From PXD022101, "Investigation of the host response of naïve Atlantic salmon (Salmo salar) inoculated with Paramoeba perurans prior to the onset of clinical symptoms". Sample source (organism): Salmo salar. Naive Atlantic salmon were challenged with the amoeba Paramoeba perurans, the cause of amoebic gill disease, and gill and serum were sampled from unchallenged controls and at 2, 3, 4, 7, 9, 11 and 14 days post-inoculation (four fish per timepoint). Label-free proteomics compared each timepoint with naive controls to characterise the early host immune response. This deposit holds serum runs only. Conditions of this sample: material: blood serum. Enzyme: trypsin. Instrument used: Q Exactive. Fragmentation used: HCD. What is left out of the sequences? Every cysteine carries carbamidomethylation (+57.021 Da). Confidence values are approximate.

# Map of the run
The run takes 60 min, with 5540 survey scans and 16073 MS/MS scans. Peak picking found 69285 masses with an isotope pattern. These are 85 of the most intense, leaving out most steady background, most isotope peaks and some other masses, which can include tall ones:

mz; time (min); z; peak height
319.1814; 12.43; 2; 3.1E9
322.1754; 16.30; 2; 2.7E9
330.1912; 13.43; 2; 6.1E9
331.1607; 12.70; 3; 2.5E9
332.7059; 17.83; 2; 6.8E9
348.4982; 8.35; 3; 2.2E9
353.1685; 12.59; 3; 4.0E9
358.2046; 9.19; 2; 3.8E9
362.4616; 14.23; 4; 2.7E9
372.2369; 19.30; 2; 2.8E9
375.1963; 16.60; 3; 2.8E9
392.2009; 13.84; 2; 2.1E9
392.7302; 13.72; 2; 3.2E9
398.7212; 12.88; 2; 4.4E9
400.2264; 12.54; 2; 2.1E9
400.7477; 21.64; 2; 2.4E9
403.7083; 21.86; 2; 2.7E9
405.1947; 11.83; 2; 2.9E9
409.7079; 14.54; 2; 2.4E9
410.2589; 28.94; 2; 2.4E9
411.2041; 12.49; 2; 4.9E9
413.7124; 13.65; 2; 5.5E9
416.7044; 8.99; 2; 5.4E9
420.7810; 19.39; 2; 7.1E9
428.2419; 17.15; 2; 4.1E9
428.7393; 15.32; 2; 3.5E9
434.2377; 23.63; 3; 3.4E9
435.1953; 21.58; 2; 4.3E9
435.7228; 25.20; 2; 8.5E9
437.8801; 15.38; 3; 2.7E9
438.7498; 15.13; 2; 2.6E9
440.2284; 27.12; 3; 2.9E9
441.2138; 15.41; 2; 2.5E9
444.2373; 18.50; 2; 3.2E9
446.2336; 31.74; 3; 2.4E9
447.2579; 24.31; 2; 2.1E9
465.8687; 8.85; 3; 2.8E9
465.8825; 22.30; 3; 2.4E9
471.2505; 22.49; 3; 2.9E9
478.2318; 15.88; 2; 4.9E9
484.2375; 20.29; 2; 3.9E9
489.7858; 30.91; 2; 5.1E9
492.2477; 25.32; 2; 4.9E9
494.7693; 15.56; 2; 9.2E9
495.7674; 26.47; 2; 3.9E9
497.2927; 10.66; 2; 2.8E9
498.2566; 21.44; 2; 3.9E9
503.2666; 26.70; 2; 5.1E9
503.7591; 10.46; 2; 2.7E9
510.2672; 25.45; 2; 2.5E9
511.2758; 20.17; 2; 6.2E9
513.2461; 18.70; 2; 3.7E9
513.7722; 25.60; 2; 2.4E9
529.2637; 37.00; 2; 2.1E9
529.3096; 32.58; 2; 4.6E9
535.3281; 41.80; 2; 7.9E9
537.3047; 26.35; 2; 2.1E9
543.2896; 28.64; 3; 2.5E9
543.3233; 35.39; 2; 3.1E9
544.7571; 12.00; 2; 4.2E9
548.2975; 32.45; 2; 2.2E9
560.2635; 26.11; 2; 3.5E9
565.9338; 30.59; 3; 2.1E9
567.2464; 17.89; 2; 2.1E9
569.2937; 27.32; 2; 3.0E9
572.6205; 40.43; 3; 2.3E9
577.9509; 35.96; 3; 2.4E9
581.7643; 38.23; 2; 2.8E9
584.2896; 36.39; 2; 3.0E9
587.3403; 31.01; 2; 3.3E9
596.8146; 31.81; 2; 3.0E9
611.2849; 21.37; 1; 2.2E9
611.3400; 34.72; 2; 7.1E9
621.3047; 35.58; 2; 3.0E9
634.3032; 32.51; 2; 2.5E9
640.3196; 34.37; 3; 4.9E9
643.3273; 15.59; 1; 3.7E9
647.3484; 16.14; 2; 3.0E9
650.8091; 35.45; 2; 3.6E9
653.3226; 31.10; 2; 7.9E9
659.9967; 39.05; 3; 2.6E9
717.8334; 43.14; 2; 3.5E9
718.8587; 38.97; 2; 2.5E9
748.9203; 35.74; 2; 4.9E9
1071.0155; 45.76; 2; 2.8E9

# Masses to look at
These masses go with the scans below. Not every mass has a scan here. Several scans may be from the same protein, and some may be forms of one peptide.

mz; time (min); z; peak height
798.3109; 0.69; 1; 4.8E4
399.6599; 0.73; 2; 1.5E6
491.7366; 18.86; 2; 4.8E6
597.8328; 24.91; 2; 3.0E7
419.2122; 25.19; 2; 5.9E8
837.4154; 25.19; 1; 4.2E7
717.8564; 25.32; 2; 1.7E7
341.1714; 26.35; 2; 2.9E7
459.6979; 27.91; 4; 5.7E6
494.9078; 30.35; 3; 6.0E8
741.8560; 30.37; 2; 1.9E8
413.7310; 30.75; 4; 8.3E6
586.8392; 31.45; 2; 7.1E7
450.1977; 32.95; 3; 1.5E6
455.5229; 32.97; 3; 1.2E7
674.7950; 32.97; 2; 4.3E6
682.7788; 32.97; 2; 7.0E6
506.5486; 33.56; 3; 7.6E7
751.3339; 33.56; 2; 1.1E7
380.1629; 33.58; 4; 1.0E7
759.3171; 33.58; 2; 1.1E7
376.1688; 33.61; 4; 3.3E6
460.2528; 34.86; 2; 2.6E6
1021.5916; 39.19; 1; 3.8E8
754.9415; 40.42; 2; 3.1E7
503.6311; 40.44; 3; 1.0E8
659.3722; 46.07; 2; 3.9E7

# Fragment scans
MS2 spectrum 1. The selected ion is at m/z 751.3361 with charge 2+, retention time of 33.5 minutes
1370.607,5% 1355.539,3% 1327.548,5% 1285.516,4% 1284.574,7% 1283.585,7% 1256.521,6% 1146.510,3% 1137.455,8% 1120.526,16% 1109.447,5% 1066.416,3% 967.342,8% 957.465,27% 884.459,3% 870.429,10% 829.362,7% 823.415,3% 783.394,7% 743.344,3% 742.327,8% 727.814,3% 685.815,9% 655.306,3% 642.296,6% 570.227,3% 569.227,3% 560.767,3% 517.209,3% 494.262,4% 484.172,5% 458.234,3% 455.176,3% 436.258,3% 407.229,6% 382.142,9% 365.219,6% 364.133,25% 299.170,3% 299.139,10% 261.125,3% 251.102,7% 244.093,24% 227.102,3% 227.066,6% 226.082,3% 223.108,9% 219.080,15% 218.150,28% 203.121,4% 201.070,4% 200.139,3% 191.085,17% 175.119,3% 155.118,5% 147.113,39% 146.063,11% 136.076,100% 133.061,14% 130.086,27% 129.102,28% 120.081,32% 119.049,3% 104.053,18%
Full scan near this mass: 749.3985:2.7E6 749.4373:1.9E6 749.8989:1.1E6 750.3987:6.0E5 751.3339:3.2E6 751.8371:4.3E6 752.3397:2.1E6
Peak labels: y1 +K (147.11) | y2 +A (218.15) | y3 +F (365.22) | y4 +A (436.26) | y7 +PE[Cation:Na]V (783.39) | y8 +S (870.43) | y9 +S (957.47) | y10 +Y (1120.53) | y10++ (560.77) | y11 +Y (1283.59) | y11++ (642.30) | y12 +S (1370.61) | y12++ (685.82) | b2 +MS (219.08) | b3 +Y (382.14) | b8 (967.34) | b9 +V (1066.42) | b10 +A (1137.46) | b12 +FA (1355.54) | y1-H2O (129.10) | y1-NH3 (130.09) | y2-H2O (200.14) | b2-H2O (201.07) | b3-H2O (364.13) | a2 (191.09) | prec-H2O++ (742.33) | internal SY-CO (223.11) | internal SY (251.10) | imm M (104.05) | imm F (120.08) | imm Y (136.08)
Peptide: MSYYSSPEVAFAK plus a sodium ion in place of a proton (+21.982 Da), site not determined
Reliability: 0.90
Also possible: nothing close
Protein: Protein LEG1 homolog (LOC106607754, A0A1S3S853)

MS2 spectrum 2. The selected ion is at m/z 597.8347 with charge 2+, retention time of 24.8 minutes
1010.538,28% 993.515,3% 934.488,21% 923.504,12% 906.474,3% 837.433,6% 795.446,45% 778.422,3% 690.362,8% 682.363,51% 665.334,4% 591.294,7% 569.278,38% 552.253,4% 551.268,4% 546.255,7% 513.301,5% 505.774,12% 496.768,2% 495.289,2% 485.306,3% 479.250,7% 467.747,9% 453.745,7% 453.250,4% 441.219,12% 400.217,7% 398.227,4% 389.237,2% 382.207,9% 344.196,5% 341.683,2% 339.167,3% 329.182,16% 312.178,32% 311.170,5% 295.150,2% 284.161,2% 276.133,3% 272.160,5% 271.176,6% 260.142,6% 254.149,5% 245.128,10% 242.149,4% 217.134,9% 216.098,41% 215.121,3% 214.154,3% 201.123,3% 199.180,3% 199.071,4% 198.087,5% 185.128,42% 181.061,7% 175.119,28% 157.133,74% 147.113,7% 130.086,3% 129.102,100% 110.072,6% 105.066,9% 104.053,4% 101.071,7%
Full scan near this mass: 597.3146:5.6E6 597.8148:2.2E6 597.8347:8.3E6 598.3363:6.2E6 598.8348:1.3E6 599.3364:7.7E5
Peak labels: y1 +R (175.12) | b4 (400.22) | b8 (795.45) | b8++ (398.23) | b9 +Q (923.50) | b4-H2O (382.21) | b8-NH3 (778.42) | b9-NH3 (906.47) | b9-H2O++ (453.25) | b9-NH3++ (453.75) | imm Q (101.07)
Peptide: KSPSPVAQQPR
Reliability: 0.25
Also possible: nothing close
Protein: Myosin light polypeptide 6B (MYL6B, B5XFN3), if the peptide is right

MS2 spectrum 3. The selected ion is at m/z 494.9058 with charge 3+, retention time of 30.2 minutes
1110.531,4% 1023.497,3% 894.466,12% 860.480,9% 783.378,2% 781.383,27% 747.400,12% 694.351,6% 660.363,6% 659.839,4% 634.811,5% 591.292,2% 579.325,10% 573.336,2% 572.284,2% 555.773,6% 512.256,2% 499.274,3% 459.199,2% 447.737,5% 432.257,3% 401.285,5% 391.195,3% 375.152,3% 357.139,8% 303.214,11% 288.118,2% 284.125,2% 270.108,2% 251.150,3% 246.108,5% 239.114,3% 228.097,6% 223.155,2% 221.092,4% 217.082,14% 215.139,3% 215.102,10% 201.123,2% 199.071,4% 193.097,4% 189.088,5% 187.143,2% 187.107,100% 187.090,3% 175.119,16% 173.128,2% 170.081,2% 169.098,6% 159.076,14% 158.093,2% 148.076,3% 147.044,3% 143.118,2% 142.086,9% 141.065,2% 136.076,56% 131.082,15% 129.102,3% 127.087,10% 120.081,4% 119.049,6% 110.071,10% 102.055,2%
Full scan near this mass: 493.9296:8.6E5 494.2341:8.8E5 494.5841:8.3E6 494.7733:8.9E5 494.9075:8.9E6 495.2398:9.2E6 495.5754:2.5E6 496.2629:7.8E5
Peak labels: y1 +R (175.12) | y2 +K (303.21) | y3 +E (432.26) | y4 +F (579.33) | y5 +D (694.35) | y6 +S (781.38) | y6++ (391.20) | y7 +I (894.47) | y7++ (447.74) | y8++ +E (512.26) | y9++ +S (555.77) | y10++ +A (591.29) | y11++ +S (634.81) | b2 +DV (215.10) | y1-NH3 (158.09) | b3-H2O (284.13) | a2 (187.11) | internal SA-CO (131.08) | internal SA-H2O (141.07) | internal SA (159.08) | internal IS-CO (173.13) | internal SE-CO (189.09) | internal SE-H2O (199.07) | internal IS (201.12) | internal SE (217.08) | internal SAS-H2O (228.10) | internal SAS (246.11) | internal ASE-H2O (270.11) | internal ASE (288.12) | internal SASE (375.15) | imm E (102.06) | imm F (120.08)
Peptide: DVSASEISDFEKR
Reliability: 0.99
Also possible: nothing close
Protein: Protein LEG1 homolog (LOC106607754, A0A1S3S853)

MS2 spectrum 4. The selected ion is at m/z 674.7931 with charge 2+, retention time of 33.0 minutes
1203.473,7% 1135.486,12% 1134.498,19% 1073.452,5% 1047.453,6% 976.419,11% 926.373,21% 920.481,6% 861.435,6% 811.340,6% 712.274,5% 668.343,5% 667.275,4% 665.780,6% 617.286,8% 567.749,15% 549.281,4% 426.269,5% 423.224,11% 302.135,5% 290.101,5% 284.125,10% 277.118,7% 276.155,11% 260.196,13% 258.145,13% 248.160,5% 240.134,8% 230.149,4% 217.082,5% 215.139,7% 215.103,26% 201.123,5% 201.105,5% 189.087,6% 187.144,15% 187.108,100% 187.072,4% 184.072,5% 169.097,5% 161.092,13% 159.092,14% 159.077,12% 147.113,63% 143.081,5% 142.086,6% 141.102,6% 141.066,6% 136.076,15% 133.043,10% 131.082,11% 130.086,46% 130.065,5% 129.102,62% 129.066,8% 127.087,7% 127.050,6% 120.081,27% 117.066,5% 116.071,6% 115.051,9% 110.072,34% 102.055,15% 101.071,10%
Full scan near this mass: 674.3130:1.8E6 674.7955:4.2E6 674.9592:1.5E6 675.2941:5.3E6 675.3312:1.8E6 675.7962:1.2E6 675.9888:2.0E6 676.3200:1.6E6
Peak labels: y1 +K (147.11) | y2 +E (276.16) | y3 +F (423.22) | y8 (976.42) | y9 +A (1047.45) | y10 +S (1134.50) | y10++ (567.75) | y11++ +V (617.29) | b2 +DV (215.10) | b3 +S (302.14) | b8 (811.34) | b9 +D (926.37) | b10 +F (1073.45) | y1-H2O (129.10) | y1-NH3 (130.09) | y2-H2O (258.15) | b3-H2O (284.13) | a2 (187.11) | internal SA-CO (131.08) | internal SA-H2O (141.07) | internal SA (159.08) | internal IS (201.12) | internal FE (277.12) | imm E (102.06) | imm F (120.08)
Peptide: DVSASEISDFEK, carrying a sodium ion in place of a proton (+21.982 Da) at an undetermined site
Reliability: 0.90
Also possible: nothing close
Protein: Protein LEG1 homolog (LOC106607754, A0A1S3S853)

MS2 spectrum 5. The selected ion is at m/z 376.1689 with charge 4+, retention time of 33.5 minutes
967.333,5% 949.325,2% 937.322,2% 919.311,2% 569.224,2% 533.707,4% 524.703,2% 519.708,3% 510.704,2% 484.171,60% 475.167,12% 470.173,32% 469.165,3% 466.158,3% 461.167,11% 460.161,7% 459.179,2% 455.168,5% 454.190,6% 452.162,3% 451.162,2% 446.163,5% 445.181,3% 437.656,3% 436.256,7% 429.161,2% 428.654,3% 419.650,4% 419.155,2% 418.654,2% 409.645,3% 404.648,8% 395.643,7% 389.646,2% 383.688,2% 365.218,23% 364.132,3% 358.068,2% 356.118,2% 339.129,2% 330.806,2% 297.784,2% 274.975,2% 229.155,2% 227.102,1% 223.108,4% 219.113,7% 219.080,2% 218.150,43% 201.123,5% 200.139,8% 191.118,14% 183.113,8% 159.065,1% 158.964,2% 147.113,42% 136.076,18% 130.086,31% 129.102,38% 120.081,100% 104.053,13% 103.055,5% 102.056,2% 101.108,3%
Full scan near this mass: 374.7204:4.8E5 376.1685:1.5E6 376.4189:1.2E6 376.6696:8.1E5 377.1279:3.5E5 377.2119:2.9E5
Same neutral mass as scan 1, in a different charge state and at about the same time. Recurring here: scan 1's b2, y1, y2, y3 and y4.
Peak labels: y1 +K (147.11) | y2 +A (218.15) | y3 +F (365.22) | y3++ (183.11) | y4 +A (436.26) | b2 +MS (219.08) | y1-H2O (129.10) | y1-NH3 (130.09) | y2-H2O (200.14) | y2-NH3 (201.12) | y7-NH3++ (383.69) | b3-H2O (364.13) | internal AF-CO (191.12) | internal AF (219.11) | imm K (101.11) | imm M (104.05) | imm F (120.08) | imm Y (136.08)
Peptide: MSYYSSPEVAFAK with a sodium ion in place of a proton (+21.982 Da); the site is not settled
Reliability: 0.90
Also possible: nothing close
Protein: Protein LEG1 homolog (LOC106607754, A0A1S3S853)

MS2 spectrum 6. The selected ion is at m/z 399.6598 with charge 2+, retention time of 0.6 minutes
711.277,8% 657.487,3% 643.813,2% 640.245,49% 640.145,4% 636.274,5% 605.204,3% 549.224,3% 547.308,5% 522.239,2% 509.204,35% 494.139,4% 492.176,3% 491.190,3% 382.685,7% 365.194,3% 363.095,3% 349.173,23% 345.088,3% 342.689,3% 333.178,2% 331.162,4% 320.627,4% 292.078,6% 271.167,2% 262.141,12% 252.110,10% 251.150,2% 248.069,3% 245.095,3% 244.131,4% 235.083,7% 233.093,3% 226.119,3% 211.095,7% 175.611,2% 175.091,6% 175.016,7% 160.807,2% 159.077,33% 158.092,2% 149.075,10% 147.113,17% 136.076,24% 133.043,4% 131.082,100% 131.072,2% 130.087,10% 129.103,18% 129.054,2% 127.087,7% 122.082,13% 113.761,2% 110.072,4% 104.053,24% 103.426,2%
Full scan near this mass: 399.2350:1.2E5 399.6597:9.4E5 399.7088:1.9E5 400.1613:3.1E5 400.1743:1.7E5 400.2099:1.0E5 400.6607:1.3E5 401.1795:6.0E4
Peak labels: y1 +K (147.11) | y2 +D (262.14) | y3 +S (349.17) | y4 +C (509.20) | y5 +M (640.25) | y5++ (320.63) | y6 +A (711.28) | b2 +SA (159.08) | y1-H2O (129.10) | y1-NH3 (130.09) | y2-H2O (244.13) | y3-H2O (331.16) | y4-H2O (491.19) | y4-NH3 (492.18) | a2 (131.08) | internal CS (248.07) | internal MC (292.08) | internal CSD-H2O (345.09) | internal CSD (363.10) | internal MCSD (494.14) | imm M (104.05) | imm C(cam) (133.04)
Peptide: SAMCSDK
Reliability: 0.99
Also possible: nothing close
Protein: Protein LEG1 homolog (LOC106607754, A0A1S3S853)

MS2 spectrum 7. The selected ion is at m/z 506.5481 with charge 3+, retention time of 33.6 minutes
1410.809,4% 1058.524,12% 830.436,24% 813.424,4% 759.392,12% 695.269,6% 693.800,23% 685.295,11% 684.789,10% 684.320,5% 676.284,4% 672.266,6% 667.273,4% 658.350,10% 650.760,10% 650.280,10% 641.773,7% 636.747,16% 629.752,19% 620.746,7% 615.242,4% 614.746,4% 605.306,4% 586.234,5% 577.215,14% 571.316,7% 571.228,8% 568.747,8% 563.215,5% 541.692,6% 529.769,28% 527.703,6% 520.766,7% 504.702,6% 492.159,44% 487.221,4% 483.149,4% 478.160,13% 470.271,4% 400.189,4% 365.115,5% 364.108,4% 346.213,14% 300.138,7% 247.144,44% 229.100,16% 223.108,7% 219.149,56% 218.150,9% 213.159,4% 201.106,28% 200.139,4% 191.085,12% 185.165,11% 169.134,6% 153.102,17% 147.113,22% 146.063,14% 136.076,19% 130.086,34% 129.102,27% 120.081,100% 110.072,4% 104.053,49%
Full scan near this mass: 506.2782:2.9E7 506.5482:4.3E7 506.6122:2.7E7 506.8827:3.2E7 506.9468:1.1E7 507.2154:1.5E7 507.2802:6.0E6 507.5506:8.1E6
Against scan 1, the neutral mass is about 15.96 Da heavier. The peaks in common include that scan's y1 and y2. Shifted by that mass, divided by the ion's charge: that scan's y10++ to 568.75, y11++ to 650.28, y12++ to 693.80.
Peak labels: y1 +K (147.11) | y2 +A (218.15) | y7++ (400.19) | y9++ +SS (487.22) | y10++ +Y (568.75) | y11++ +Y (650.28) | y12++ +S (693.80) | y1-H2O (129.10) | y1-NH3 (130.09) | y2-H2O (200.14) | y6-NH3 (685.30) | y11-NH3++ (641.77) | y12-H2O++ (684.79) | a2 (191.09) | imm M (104.05) | imm F (120.08) | imm Y (136.08)
Peptide: MSYYSSPEVAFAK, carrying a calcium ion in place of two protons (+37.947 Da) at an undetermined site
Reliability: 0.90
Also possible: nothing close
Protein: Protein LEG1 homolog (LOC106607754, A0A1S3S853)

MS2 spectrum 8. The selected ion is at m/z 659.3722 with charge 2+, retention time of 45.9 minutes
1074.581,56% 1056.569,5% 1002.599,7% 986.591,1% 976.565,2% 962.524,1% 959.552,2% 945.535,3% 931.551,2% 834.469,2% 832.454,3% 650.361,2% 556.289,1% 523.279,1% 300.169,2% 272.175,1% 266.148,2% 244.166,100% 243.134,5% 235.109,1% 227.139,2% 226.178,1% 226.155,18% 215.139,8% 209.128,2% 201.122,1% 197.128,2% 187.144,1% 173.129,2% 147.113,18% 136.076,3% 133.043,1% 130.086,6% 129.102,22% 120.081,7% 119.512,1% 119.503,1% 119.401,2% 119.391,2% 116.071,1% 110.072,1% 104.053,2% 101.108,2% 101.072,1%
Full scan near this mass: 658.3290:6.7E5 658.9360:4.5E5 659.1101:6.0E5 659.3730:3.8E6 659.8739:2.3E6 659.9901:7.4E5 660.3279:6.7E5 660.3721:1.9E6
Peak labels: y1 +K (147.11) | y2 +P (244.17) | y7 (834.47) | y8 +Q (962.52) | b2 +EL (243.13) | b9 (1074.58) | y1-H2O (129.10) | y1-NH3 (130.09) | y2-H2O (226.16) | y2-NH3 (227.14) | b9-H2O (1056.57) | a2 (215.14) | prec-H2O++ (650.36) | imm Q (101.07) | imm K (101.11)
Peptide: ELLQNLILDPK and a sodium ion in place of a proton (+21.982 Da), position not fixed by the fragments
Reliability: 0.90
Also possible: nothing close
Protein: Protein LEG1 homolog (LOC106607754, A0A1S3S853)

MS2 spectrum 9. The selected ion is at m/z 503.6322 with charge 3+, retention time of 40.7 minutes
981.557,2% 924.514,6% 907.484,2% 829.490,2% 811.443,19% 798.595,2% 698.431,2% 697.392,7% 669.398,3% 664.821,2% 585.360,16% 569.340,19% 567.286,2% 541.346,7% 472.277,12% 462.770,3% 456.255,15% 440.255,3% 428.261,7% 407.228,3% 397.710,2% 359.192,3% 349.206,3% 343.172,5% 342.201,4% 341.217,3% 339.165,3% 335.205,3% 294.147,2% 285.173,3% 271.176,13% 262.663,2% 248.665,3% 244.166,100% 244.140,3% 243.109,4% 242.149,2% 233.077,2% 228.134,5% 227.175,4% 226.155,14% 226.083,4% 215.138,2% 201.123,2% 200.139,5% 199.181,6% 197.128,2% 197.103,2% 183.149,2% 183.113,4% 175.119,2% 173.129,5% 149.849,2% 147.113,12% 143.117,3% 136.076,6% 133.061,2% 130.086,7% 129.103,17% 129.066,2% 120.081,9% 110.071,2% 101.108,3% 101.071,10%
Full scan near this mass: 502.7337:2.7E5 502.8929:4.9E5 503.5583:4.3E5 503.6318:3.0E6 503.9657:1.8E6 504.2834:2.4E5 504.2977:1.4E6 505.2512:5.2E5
Peak labels: y1 +K (147.11) | y2 +P (244.17) | y3 +D (359.19) | y4 +L (472.28) | y5 +I (585.36) | b3 +GRE (343.17) | b4 +L (456.26) | b5 +L (569.34) | b5++ (285.17) | b6 +Q (697.39) | b6++ (349.21) | b7 +N (811.44) | b8 +L (924.51) | b8++ (462.77) | y1-H2O (129.10) | y1-NH3 (130.09) | y2-H2O (226.16) | y6-NH3++ (341.22) | b2-NH3 (197.10) | b7-NH3++ (397.71) | a4 (428.26) | a5 (541.35) | internal LL-CO (199.18) | internal NL-CO (200.14) | internal LL (227.18) | internal NL (228.13) | internal LQ (242.15) | internal QN (243.11) | internal ILD (342.20) | imm Q (101.07) | imm K (101.11)
Peptide: GRELLQNLILDPK
Reliability: 0.99
Also possible: nothing close
Protein: Protein LEG1 homolog (LOC106607754, A0A1S3S853)

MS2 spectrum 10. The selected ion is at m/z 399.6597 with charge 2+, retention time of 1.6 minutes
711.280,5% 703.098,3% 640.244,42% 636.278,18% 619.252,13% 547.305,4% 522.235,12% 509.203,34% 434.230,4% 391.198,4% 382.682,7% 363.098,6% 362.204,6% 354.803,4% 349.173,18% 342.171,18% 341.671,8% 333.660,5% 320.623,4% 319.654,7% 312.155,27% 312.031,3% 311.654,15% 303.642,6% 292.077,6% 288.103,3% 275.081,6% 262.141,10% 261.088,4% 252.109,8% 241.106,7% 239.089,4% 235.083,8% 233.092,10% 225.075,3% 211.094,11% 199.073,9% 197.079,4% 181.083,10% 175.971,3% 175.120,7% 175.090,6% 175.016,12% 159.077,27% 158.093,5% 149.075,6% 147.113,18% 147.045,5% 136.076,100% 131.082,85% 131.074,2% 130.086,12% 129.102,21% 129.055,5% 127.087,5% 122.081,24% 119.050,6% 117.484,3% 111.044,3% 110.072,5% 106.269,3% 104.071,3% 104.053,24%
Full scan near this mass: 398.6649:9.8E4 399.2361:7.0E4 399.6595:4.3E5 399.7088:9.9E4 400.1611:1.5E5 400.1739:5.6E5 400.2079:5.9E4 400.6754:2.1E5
The same precursor as scan 6. Shared peaks include scan 6's b2, y1, y2, y3, y4, y5, y5++ and y6.
Peak labels: y1 +K (147.11) | y2 +D (262.14) | y3 +S (349.17) | y4 +C (509.20) | y5 +M (640.24) | y5++ (320.62) | y6 +A (711.28) | b2 +SA (159.08) | y1-H2O (129.10) | y1-NH3 (130.09) | a2 (131.08) | internal CSD (363.10) | imm M (104.05)
Peptide: SAMCSDK
Reliability: 0.99
Also possible: nothing close
Protein: Protein LEG1 homolog (LOC106607754, A0A1S3S853)

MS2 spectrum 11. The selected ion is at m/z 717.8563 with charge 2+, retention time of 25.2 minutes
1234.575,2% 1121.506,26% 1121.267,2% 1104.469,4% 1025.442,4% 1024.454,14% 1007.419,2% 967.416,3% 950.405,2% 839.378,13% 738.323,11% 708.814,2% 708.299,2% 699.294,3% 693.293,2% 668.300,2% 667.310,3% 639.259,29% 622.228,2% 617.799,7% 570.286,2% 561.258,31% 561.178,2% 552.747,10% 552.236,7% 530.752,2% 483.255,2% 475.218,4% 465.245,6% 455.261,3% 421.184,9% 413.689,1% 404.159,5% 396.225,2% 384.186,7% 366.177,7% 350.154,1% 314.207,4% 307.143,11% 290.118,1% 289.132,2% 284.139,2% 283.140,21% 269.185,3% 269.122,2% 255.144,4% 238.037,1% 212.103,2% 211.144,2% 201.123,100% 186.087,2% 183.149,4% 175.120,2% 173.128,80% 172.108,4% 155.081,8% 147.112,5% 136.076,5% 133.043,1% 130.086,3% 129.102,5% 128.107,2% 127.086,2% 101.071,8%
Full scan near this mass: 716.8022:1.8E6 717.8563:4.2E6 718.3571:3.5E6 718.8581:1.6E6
Peak labels: none made
Peptide: no peptide assigned

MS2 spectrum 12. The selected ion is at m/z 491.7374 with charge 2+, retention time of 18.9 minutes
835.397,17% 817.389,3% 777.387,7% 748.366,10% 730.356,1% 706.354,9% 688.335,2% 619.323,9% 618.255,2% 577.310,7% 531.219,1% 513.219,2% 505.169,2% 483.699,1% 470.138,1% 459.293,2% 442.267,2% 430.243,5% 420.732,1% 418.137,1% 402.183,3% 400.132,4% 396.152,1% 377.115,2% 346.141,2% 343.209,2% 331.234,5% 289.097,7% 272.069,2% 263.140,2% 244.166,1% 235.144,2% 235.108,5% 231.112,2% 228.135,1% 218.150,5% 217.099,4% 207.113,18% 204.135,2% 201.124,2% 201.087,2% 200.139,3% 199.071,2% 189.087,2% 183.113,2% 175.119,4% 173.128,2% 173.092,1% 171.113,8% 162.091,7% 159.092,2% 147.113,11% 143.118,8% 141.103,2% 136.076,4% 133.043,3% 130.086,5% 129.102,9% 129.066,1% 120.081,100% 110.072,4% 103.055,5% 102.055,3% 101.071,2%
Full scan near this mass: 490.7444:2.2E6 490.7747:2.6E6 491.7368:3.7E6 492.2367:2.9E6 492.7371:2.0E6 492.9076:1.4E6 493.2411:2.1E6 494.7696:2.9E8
Peak labels: y1 +K (147.11) | y2 +P (244.17) | y4 +KS (459.29) | y5 +C (619.32) | y6 +E (748.37) | y7 +S (835.40) | b2 +FS (235.11) | y1-H2O (129.10) | y1-NH3 (130.09) | y4-NH3 (442.27) | y6-H2O (730.36) | y7-H2O (817.39) | b2-H2O (217.10) | b3-H2O (346.14) | a2 (207.11) | internal SEC (377.12) | imm E (102.06) | imm F (120.08) | imm C(cam) (133.04)
Peptide: FSECKSPK
Reliability: 0.99
Also possible: nothing close
Protein: Membrane progestin receptor gamma-B isoform X1 (LOC106595196, A0ABM3CG28)

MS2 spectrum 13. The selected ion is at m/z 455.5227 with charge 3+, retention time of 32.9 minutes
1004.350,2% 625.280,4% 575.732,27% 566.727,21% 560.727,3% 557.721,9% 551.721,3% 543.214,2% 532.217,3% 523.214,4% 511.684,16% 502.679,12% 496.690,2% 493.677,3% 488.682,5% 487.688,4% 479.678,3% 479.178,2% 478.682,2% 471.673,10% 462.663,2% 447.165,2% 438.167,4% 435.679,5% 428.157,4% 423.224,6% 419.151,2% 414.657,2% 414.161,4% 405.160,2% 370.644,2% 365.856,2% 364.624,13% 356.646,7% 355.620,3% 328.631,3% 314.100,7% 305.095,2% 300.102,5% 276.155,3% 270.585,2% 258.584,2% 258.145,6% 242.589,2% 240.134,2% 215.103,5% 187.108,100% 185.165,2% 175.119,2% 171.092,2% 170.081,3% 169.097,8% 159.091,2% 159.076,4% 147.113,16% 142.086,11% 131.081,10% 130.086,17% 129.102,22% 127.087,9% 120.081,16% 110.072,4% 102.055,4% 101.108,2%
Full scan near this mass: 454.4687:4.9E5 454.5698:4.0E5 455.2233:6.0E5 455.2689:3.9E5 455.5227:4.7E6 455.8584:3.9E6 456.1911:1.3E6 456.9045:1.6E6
Relative to scan 4, the neutral mass is about 15.97 Da heavier. The peaks in common include scan 4's b2, y1, y2 and y3. Moved by the same mass, divided by the ion's charge: scan 4's y10++ to 575.73.
Peak labels: y1 +K (147.11) | y2 +E (276.16) | y3 +F (423.22) | y5 +SD (625.28) | y9++ (532.22) | y10++ +S (575.73) | b2 +DV (215.10) | y1-H2O (129.10) | y1-NH3 (130.09) | y2-H2O (258.15) | y8-H2O++ (487.69) | y9-H2O++ (523.21) | y10-H2O++ (566.73) | a2 (187.11) | internal SA-CO (131.08) | internal SA (159.08) | internal SDFE (479.18) | imm K (101.11) | imm E (102.06) | imm F (120.08)
Peptide: DVSASEISDFEK with a calcium ion in place of two protons (+37.947 Da); the site is not settled
Reliability: 0.90
Also possible: nothing close
Protein: Protein LEG1 homolog (LOC106607754, A0A1S3S853)

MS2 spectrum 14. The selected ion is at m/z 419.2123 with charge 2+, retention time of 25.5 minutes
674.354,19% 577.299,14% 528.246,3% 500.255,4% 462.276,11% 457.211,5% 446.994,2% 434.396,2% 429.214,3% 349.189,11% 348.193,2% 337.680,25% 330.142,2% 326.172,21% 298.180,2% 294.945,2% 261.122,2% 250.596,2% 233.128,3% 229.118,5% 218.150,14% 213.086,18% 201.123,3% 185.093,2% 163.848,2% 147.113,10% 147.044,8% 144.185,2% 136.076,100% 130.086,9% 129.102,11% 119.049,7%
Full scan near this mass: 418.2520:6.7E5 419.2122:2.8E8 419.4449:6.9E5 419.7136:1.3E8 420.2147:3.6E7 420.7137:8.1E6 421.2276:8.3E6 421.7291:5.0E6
Peak labels: y1 +K (147.11) | y2 +A (218.15) | y3 +M (349.19) | y4 +L (462.28) | y5 +D (577.30) | y6 +P (674.35) | y6++ (337.68) | b2 +YP (261.12) | y1-H2O (129.10) | y1-NH3 (130.09) | y2-NH3 (201.12) | a2 (233.13) | internal PD-CO (185.09) | internal PD (213.09) | internal DL (229.12) | internal PDL (326.17) | internal PDLM (457.21) | internal PDLMA (528.25) | imm Y (136.08)
Peptide: YPDLMAK
Reliability: 0.99
Also possible: nothing close
Protein: Protein LEG1 homolog (LOC106607754, A0A1S3S853)

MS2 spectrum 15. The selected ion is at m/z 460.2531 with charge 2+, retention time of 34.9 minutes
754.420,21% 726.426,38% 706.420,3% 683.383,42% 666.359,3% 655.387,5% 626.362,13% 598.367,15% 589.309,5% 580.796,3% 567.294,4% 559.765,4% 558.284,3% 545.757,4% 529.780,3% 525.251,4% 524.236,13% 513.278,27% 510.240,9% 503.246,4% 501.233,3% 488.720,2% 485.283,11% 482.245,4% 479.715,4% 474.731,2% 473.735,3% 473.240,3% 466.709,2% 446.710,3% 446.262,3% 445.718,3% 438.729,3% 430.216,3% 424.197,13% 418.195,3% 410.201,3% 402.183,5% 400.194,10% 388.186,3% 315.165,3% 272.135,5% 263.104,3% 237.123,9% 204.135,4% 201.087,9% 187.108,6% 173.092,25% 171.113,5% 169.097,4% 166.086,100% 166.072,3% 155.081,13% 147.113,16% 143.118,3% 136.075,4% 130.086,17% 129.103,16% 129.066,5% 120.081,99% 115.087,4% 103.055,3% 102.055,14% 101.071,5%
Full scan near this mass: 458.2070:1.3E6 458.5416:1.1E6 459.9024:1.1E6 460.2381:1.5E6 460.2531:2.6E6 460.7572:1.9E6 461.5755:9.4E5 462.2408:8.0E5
Peak labels: y1 +F (166.09) | y2 +A (237.12) | b2 +RD (272.14) | b3 +Q (400.19) | b4 +I (513.28) | b5 +L (626.36) | b6 +G (683.38) | b7 +A (754.42) | b6-NH3 (666.36) | a4 (485.28) | a5 (598.37) | a6 (655.39) | a7 (726.43) | internal GA (129.07) | internal LG-CO (143.12) | internal LG (171.11) | imm Q (101.07) | imm F (120.08)
Peptide: RDQILGAF
Reliability: 0.98
Also possible: nothing close
Protein: Protein LEG1 homolog (LOC106607754, A0A1S3S853)

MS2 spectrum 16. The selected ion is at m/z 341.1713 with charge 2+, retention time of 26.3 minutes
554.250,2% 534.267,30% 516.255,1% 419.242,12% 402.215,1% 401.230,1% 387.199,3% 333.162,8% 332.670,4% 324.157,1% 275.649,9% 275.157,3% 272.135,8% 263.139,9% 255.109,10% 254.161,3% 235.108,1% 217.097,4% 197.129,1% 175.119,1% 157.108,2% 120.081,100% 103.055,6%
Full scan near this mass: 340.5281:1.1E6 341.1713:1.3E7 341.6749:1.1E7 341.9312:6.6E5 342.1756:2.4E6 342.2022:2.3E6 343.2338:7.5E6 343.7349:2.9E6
Peak labels: y1 +R (175.12) | y6 (534.27) | b2 +FS (235.11) | y1-H2O (157.11) | y6-H2O (516.26) | b2-H2O (217.10) | imm F (120.08)
Peptide: FSGSAGR
Reliability: 0.30
Also possible: nothing close
Protein: Salivary gland specific protein SAGSIN1 (smim10l3, A0A1S3S2F1), if the peptide is right

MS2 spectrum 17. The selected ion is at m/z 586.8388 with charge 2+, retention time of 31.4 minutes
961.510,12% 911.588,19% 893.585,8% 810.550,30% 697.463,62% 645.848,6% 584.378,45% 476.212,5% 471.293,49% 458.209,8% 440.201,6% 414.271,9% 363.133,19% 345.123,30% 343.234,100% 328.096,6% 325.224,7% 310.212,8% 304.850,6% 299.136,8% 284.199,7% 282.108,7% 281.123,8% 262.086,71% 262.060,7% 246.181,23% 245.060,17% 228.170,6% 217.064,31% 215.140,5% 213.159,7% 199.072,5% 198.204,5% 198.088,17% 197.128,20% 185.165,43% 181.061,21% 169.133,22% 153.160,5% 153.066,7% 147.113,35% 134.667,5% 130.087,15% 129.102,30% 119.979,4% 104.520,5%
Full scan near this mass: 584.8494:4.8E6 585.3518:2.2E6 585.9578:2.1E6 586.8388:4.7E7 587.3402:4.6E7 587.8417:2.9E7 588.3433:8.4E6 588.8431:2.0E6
Peak labels: y1 +K (147.11) | y2 +V (246.18) | y3 +P (343.23) | y4 +A (414.27) | y5 +G (471.29) | y6 +L (584.38) | y7 +L (697.46) | y8 +I (810.55) | y9 +T (911.59) | b2 +M[Oxidation]N (262.09) | b3 +T (363.13) | y1-H2O (129.10) | y1-NH3 (130.09) | y2-H2O (228.17) | y3-H2O (325.22) | y9-H2O (893.59) | b2-CH4SO (198.09) | b2-NH3 (245.06) | b3-CH4SO (299.14) | b3-H2O (345.12) | b4-H2O (458.21) | internal PV-CO (169.13) | internal PV (197.13) | internal TI (215.14) | internal LLG (284.20)
Peptide: M[Oxidation]NTILLGAPVK
Reliability: 0.99
Also possible: nothing close
Protein: Protein LEG1 homolog (LOC106607754, A0A1S3S853)

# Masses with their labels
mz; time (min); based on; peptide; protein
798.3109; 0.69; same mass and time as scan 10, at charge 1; SAMCSDK; Protein LEG1 homolog (A0A1S3S853)
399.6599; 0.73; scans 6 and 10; SAMCSDK; Protein LEG1 homolog (A0A1S3S853)
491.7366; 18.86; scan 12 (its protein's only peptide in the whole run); FSECKSPK; Membrane progestin receptor gamma-B isoform X1 (A0ABM3CG28) (rests on one peptide)
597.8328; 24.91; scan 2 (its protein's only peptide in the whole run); KSPSPVAQQPR (only a guess); MYL6B, if the peptide is right (rests on one peptide)
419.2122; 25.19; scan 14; YPDLMAK; Protein LEG1 homolog (A0A1S3S853)
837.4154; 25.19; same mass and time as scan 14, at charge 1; YPDLMAK; Protein LEG1 homolog (A0A1S3S853)
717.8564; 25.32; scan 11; unassigned; -
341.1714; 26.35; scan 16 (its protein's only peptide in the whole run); FSGSAGR (only a guess); smim10l3, if the peptide is right (rests on one peptide)
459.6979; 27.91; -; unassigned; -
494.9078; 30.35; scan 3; DVSASEISDFEKR; Protein LEG1 homolog (A0A1S3S853)
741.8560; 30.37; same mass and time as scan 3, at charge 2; DVSASEISDFEKR; Protein LEG1 homolog (A0A1S3S853)
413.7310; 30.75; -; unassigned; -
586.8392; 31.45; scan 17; M[Oxidation]NTILLGAPVK; Protein LEG1 homolog (A0A1S3S853)
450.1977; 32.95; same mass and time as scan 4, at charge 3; DVSASEISDFEK with a sodium ion in place of a proton (+21.982 Da); the site is not settled; Protein LEG1 homolog (A0A1S3S853)
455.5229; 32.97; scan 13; DVSASEISDFEK with a calcium ion in place of two protons (+37.947 Da) (unlocalised); Protein LEG1 homolog (A0A1S3S853)
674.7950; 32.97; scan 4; DVSASEISDFEK, carrying a sodium ion in place of a proton (+21.982 Da) at an undetermined site; Protein LEG1 homolog (A0A1S3S853)
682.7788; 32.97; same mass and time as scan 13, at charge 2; DVSASEISDFEK + a calcium ion in place of two protons (+37.947 Da) (site open); Protein LEG1 homolog (A0A1S3S853)
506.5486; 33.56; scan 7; MSYYSSPEVAFAK + a calcium ion in place of two protons (+37.947 Da) (site open); Protein LEG1 homolog (A0A1S3S853)
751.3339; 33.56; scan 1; MSYYSSPEVAFAK with a sodium ion in place of a proton (+21.982 Da); the site is not settled; Protein LEG1 homolog (A0A1S3S853)
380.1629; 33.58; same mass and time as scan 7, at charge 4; MSYYSSPEVAFAK with a calcium ion in place of two protons (+37.947 Da); the site is not settled; Protein LEG1 homolog (A0A1S3S853)
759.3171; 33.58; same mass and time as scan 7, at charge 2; MSYYSSPEVAFAK + a calcium ion in place of two protons (+37.947 Da) (site open); Protein LEG1 homolog (A0A1S3S853)
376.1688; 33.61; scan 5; MSYYSSPEVAFAK plus a sodium ion in place of a proton (+21.982 Da), site not determined; Protein LEG1 homolog (A0A1S3S853)
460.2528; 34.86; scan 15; RDQILGAF; Protein LEG1 homolog (A0A1S3S853)
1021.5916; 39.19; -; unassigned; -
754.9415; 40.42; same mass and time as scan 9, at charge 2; GRELLQNLILDPK; Protein LEG1 homolog (A0A1S3S853)
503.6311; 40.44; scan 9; GRELLQNLILDPK; Protein LEG1 homolog (A0A1S3S853)
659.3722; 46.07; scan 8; ELLQNLILDPK with a sodium ion in place of a proton (+21.982 Da); the site is not settled; Protein LEG1 homolog (A0A1S3S853)

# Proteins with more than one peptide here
- Scans 1, 3, 4, 5, 6, 7, 8, 9, 10, 13, 14, 15 and 17: 9 peptides of Protein LEG1 homolog (LOC106607754, A0A1S3S853). These scans cover residues 176-182, 192-211, 230-242, 304-314, 318-324 and 329-341 of its 363 residues.